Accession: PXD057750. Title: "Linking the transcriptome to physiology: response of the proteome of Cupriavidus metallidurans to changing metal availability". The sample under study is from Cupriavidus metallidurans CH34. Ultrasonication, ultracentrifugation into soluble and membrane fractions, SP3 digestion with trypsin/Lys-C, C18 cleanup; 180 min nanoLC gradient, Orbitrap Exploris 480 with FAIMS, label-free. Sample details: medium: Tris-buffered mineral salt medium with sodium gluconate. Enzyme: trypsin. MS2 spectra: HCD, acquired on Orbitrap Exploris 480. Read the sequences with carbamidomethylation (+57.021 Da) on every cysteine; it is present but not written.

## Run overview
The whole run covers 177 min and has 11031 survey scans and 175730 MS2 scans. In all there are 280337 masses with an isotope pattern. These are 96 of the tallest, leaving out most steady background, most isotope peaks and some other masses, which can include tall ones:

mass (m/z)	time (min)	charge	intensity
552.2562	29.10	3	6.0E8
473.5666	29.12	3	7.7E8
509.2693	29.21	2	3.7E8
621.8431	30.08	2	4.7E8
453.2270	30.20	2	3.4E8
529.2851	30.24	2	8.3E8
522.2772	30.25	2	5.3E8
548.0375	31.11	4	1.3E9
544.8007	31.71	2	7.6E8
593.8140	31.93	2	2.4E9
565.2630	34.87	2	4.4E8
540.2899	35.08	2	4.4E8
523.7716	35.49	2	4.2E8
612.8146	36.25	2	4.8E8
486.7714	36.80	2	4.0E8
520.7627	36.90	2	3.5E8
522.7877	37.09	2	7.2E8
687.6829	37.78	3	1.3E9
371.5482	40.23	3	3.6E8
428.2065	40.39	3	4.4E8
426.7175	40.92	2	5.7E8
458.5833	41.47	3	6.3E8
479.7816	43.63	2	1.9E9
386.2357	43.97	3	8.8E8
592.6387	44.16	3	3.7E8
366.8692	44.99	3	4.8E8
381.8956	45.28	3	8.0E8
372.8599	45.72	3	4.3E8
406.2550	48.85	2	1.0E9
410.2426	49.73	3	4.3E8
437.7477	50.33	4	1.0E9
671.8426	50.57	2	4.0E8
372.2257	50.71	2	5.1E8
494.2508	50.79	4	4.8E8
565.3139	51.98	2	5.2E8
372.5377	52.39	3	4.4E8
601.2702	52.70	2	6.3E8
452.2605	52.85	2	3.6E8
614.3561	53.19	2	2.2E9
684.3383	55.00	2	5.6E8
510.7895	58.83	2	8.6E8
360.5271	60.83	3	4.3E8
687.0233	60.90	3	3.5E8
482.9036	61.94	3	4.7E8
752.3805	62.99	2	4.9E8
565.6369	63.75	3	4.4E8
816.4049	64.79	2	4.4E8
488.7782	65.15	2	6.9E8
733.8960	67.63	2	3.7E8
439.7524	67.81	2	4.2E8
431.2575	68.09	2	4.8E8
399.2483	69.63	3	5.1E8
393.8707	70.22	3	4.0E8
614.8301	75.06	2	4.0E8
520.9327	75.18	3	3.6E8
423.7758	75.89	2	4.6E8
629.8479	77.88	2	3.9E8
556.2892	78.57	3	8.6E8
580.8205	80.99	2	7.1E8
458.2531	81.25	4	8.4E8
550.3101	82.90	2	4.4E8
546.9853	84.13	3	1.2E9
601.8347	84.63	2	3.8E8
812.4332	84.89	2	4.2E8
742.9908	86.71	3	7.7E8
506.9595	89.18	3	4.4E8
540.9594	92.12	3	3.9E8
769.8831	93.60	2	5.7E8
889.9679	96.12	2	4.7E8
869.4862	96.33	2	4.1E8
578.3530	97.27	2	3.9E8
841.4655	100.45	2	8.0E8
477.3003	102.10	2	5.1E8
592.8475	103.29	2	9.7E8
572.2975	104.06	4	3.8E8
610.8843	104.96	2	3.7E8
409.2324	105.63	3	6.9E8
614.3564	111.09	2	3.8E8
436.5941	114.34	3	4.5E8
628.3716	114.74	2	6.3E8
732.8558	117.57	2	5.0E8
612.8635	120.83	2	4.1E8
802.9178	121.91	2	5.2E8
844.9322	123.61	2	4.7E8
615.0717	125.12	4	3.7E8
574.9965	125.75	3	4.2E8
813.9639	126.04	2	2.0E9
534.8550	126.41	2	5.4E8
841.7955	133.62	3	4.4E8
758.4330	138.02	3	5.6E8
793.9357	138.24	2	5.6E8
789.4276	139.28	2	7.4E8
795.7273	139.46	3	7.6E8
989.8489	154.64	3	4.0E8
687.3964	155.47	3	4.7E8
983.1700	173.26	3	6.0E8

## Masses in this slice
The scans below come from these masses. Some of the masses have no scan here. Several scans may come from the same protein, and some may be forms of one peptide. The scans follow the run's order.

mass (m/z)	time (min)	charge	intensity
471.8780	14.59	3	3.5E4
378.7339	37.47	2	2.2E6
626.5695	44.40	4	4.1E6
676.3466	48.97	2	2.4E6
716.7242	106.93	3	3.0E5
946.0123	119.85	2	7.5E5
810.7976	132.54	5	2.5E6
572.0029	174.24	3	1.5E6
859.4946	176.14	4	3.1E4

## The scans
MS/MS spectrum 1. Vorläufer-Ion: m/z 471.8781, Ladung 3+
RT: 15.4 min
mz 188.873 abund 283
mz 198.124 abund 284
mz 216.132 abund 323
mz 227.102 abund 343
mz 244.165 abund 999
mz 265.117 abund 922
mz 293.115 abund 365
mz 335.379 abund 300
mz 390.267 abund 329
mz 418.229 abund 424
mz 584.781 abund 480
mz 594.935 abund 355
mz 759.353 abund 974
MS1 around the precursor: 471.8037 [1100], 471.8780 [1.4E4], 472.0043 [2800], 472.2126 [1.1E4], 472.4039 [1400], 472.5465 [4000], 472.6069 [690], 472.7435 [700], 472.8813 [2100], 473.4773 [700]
Top candidate: YEM[+15.9949]SKPEDSSPK
P(correct): 90%
Competing matches: none close
Fragment assignments: int(SK-18) 198.124, int(SK) 216.132, int(PE) 227.102, y2 244.165, a2 265.117, b2 293.115, y4 418.229, y7 759.353

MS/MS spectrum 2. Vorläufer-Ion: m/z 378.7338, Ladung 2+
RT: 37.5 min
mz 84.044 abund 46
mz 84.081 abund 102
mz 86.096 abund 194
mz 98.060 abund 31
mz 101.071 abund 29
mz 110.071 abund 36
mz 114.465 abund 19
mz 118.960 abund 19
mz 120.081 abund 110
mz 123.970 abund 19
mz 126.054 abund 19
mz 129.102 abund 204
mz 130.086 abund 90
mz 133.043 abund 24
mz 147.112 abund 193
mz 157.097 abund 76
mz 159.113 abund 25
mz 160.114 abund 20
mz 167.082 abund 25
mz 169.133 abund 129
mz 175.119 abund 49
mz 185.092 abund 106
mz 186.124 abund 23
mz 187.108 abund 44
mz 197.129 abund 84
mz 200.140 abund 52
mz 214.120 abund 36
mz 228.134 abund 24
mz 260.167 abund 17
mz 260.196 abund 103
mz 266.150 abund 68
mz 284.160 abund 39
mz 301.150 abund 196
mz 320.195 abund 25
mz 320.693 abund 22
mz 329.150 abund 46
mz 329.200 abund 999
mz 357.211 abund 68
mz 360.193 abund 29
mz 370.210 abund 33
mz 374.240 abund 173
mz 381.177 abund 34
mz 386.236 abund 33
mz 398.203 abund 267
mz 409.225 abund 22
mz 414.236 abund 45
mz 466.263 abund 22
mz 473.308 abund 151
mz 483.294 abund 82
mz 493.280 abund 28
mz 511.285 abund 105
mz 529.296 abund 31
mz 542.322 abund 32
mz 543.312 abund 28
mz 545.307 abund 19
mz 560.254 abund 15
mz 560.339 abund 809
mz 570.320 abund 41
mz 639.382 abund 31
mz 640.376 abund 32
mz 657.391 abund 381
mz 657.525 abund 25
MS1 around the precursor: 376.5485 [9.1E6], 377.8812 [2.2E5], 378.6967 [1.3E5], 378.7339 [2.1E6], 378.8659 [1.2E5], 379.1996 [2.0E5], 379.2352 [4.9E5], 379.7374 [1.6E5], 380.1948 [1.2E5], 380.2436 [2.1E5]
Top candidate: VPSVNLK
P(correct): 99%
Competing matches: none close
Fragment assignments: Imm-K-17 84.081, Imm-L/I 86.096, y1-18 129.102, y1-17 130.086, y1 147.112, int(PS-28) 157.097, int(SV-28) 159.113, int(PS-18) 167.082, a2 169.133, int(PS) 185.092, int(VN-28) 186.124, int(SV) 187.108, b2 197.129, int(NL-28) 200.140, int(VN) 214.120, int(NL) 228.134, y2 260.196, b3-18 266.150, b3 284.160, int(SVN) 301.150, y6-18(2+) 320.195, y6(2+) 329.200, y3-17 357.211, y3 374.240, int(PSVN) 398.203, int(SVNL) 414.236, y4 473.308, int(PSVNL) 511.285, y5-17 543.312, y5 560.339, y6-18 639.382, y6 657.391

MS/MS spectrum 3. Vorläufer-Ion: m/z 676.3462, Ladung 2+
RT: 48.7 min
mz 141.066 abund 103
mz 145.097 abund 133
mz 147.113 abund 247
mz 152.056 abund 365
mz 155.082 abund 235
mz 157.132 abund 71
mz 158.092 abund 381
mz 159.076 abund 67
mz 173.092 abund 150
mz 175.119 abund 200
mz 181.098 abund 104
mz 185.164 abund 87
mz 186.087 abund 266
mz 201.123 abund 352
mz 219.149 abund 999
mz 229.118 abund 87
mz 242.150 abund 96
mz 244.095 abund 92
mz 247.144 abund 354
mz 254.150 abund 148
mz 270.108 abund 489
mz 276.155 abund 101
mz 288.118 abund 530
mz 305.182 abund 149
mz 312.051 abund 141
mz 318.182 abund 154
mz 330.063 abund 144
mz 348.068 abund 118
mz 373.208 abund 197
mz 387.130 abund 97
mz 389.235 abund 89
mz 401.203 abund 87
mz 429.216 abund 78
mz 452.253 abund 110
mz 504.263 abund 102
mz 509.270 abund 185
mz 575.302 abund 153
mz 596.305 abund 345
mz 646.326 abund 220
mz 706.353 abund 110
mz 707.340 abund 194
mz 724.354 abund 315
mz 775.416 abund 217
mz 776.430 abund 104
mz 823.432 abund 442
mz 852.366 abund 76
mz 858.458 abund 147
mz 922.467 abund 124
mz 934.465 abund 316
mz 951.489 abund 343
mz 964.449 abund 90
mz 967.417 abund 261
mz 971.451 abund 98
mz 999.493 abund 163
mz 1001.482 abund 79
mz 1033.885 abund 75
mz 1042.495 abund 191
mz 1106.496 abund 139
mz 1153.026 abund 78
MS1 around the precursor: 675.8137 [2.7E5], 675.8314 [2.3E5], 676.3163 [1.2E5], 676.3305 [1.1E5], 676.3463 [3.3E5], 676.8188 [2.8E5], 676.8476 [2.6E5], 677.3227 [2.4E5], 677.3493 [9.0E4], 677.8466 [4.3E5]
Top candidate: ATDIQVQSGFGTK
P(correct): 99%
Competing matches: none close
Fragment assignments: a2 145.097, y1 147.113, b2-18 155.082, b2 173.092, b3-18 270.108, b3 288.118, y3 305.182, a4 373.208, b4 401.203, y4 452.253, y5 509.270, y6 596.305, y7-18 706.353, y7-17 707.340, y7 724.354, y8 823.432, y9-17 934.465, y9 951.489

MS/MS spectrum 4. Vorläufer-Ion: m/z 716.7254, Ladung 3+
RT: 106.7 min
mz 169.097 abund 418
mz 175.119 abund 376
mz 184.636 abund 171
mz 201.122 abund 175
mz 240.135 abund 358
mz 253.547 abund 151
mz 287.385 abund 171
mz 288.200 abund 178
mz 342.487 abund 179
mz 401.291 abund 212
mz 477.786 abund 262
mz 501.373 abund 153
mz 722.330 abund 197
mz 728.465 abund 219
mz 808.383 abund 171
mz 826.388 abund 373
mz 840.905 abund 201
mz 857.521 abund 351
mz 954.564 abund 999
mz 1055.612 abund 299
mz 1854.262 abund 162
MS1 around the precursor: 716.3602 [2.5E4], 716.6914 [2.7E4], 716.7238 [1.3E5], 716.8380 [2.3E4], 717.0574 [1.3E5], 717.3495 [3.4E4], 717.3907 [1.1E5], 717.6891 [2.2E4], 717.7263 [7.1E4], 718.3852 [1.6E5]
Top candidate: EKEAEPAAPAVTPEDIVLLR
P(correct): 90%
Competing matches: none close
Fragment assignments: int(PA) 169.097, y1 175.119, int(VT) 201.122, b2-18 240.135, y2 288.200, y3 401.291, y8(2+) 477.786, y6 728.465, b8-18 808.383, b8 826.388, y7 857.521, y8 954.564, y9 1055.612

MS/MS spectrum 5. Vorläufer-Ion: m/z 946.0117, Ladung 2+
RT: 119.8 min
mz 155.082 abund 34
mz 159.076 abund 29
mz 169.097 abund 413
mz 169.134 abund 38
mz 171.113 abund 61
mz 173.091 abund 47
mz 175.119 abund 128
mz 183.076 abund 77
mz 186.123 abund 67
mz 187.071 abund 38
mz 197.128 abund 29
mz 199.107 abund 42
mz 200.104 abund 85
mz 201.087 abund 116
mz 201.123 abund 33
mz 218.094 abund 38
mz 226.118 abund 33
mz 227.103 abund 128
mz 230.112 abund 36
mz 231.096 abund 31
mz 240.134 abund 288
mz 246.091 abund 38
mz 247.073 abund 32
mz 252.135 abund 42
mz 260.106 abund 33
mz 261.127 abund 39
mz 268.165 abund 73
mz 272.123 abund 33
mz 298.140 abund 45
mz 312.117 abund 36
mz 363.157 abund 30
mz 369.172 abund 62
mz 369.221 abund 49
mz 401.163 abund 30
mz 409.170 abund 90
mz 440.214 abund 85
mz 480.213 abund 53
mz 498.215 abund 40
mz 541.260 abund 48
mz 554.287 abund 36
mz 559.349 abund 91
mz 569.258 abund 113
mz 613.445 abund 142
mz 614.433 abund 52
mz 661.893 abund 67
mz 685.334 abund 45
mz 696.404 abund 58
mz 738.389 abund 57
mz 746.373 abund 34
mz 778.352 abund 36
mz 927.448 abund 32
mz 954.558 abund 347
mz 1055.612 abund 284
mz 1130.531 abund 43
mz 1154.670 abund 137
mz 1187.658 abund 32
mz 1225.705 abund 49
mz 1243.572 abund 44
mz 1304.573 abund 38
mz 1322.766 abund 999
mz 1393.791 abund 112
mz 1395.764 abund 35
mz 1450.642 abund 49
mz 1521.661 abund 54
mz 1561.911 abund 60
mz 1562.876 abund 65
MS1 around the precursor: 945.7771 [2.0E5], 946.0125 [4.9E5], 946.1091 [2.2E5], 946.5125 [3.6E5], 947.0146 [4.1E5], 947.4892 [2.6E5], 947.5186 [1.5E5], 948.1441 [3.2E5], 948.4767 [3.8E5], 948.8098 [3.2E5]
Compared with scan 4, the neutral mass is about 257.15 Da lighter. The peaks in common include scan 4's y1, y8 and y9.
Top candidate: EAEPAAPAVTPEDIVLLR
P(correct): 99%
Competing matches: none close
Fragment assignments: int(PA) 169.097, int(AV) 171.113, a2 173.091, y1 175.119, b2-18 183.076, int(TP) 199.107, b2 201.087, int(VT) 201.123, int(EP) 227.103, int(PAA) 240.134, int(PAV) 268.165, int(AEP) 298.140, b3-18 312.117, b4-18 409.170, b5-18 480.213, b5 498.215, a6 541.260, b6 569.258, y5 613.445, y12(2+) 661.893, y8 954.558, y9 1055.612, y10 1154.670, y11 1225.705, y12 1322.766, y13 1393.791, y15 1561.911

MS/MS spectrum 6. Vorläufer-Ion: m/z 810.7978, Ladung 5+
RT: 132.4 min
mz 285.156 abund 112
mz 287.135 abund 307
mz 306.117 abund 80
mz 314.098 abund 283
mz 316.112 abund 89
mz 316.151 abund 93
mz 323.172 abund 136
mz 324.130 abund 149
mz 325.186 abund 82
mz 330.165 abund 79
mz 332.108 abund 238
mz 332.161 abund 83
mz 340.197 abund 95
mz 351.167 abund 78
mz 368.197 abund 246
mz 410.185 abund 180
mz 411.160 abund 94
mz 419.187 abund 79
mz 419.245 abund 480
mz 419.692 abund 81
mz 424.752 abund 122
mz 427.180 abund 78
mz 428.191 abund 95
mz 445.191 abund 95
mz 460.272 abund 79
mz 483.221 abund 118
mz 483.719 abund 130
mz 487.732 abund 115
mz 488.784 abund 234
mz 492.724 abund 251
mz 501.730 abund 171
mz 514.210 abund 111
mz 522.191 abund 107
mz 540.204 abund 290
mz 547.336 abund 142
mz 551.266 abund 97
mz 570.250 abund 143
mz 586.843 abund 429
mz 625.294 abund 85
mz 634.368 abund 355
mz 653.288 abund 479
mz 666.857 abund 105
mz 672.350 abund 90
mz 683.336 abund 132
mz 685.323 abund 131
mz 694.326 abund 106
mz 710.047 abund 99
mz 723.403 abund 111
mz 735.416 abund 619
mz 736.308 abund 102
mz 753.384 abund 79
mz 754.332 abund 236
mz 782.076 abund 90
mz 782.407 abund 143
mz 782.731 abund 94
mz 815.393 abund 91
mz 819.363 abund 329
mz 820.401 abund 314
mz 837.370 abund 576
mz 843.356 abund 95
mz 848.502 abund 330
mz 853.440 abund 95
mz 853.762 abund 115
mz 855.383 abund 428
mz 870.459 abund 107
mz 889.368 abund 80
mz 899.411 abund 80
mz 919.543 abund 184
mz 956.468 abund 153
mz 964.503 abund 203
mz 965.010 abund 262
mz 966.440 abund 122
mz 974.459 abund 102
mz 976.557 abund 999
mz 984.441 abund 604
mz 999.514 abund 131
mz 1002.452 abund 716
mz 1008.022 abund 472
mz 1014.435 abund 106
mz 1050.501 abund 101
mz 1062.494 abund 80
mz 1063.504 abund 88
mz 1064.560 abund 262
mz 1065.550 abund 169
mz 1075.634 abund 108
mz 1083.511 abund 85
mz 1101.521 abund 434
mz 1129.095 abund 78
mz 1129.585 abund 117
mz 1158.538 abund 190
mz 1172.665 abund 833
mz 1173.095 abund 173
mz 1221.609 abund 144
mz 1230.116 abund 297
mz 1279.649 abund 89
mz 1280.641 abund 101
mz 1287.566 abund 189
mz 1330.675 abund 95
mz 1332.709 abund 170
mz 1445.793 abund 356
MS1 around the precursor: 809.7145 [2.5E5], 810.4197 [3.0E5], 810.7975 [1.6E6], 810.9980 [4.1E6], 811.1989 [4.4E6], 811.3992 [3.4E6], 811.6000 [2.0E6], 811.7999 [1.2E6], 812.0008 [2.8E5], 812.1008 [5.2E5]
Top candidate: no confident match

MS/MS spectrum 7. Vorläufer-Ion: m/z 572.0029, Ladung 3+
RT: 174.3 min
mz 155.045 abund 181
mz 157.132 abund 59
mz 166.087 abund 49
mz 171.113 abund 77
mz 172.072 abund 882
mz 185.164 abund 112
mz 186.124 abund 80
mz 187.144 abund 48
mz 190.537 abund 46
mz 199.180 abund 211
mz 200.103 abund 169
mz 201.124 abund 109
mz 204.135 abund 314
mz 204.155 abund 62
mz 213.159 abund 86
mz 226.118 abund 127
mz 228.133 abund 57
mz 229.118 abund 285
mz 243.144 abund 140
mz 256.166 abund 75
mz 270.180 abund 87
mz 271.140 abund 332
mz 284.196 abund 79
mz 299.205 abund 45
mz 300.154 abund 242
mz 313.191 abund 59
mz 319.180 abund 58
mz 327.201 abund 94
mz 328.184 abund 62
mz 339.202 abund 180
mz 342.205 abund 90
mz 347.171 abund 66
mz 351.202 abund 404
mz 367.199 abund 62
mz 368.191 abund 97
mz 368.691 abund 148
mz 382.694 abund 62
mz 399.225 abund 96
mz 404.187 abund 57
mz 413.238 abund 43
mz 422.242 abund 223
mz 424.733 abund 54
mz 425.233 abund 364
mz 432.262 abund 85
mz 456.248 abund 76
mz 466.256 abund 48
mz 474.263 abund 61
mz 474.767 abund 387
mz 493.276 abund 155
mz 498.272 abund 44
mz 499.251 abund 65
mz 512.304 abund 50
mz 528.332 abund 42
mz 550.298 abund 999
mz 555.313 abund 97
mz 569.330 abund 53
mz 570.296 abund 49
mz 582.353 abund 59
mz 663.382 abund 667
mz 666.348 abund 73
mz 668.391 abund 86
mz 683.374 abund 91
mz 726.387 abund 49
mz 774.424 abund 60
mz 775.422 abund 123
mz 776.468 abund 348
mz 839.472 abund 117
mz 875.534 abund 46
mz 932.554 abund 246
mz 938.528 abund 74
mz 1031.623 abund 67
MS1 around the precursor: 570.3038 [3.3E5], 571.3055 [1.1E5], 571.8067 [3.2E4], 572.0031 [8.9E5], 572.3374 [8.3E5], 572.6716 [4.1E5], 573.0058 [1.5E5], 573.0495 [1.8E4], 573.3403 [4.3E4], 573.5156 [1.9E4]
Top candidate: GNVIDLAVGVIIGAAFGK
P(correct): 99%
Competing matches: none close
Fragment assignments: b2-17 155.045, int(AV) 171.113, b2 172.072, int(VI-28) 185.164, y2-18 186.124, int(GAA) 200.103, int(ID-28) 201.124, y2 204.135, int(VI) 213.159, int(AVG) 228.133, int(ID) 229.118, a3 243.144, int(VGV) 256.166, int(GVI) 270.180, b3 271.140, int(LAV) 284.196, int(DLA) 300.154, int(NVI) 327.201, int(VID) 328.184, int(IDL) 342.205, int(GAAF) 347.171, y3 351.202, b4-17 367.199, int(DLAV) 399.225, int(IDLA) 413.238, y4 422.242, y5 493.276, b5 499.251, y6 550.298, y7 663.382, b7-17 666.348, b7 683.374, y8 776.468, y9 875.534, y10 932.554, b10 938.528, y11 1031.623

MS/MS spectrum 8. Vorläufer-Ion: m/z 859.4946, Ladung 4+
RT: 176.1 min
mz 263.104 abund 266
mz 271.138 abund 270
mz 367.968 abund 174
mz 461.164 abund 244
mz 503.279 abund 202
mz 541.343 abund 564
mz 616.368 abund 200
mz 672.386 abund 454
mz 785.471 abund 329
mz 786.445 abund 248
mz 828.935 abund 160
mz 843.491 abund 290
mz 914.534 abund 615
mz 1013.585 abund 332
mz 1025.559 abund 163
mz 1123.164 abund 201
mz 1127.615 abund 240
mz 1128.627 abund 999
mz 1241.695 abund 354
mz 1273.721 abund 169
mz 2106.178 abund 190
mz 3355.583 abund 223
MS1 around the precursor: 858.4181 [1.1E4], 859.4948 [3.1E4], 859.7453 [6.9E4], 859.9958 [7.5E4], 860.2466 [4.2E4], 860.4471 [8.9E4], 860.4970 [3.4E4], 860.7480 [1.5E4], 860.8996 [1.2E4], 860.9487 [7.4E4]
Top candidate: GNVIDLAVGVIIGAAFGKIVDSVVNDLIMPVIGR
P(correct): 60%
Competing matches: none close
Fragment assignments: b3 271.138, y5 541.343, y6 672.386, y7 785.471, y9 1013.585, y10 1127.615
Probable co-eluting peptide: FDESIDVAVQLGIDAK, 2+, precursor 860.45. Ions: b2 263.104, y5 503.279, y6 616.368, y8 843.491, y9 914.534, y11 1128.627

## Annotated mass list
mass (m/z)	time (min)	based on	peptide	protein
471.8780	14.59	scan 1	YEM[+15.9949]SKPEDSSPK	DUF2782 domain-containing protein (Q1LK23)
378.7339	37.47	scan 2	VPSVNLK	DUF2782 domain-containing protein (Q1LK23)
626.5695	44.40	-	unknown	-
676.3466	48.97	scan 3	ATDIQVQSGFGTK	DUF2782 domain-containing protein (Q1LK23)
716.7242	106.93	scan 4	EKEAEPAAPAVTPEDIVLLR	mscL
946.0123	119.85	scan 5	EAEPAAPAVTPEDIVLLR	mscL
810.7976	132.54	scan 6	unknown	-
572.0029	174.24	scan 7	GNVIDLAVGVIIGAAFGK	mscL
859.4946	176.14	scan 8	GNVIDLAVGVIIGAAFGKIVDSVVNDLIMPVIGR (uncertain)	mscL, if the peptide is right

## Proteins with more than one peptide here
- Scans 1, 2 and 3: 3 peptides of DUF2782 domain-containing protein (Rmet_2626, Q1LK23). These scans cover residues 99-123 and 132-138 of its 139 residues.
- Scans 4, 5 and 7: 3 peptides of Large-conductance mechanosensitive channel (mscL, Q1LIC3). These scans cover residues 14-31 and 114-133 of its 144 residues. Scan 8 may belong here too.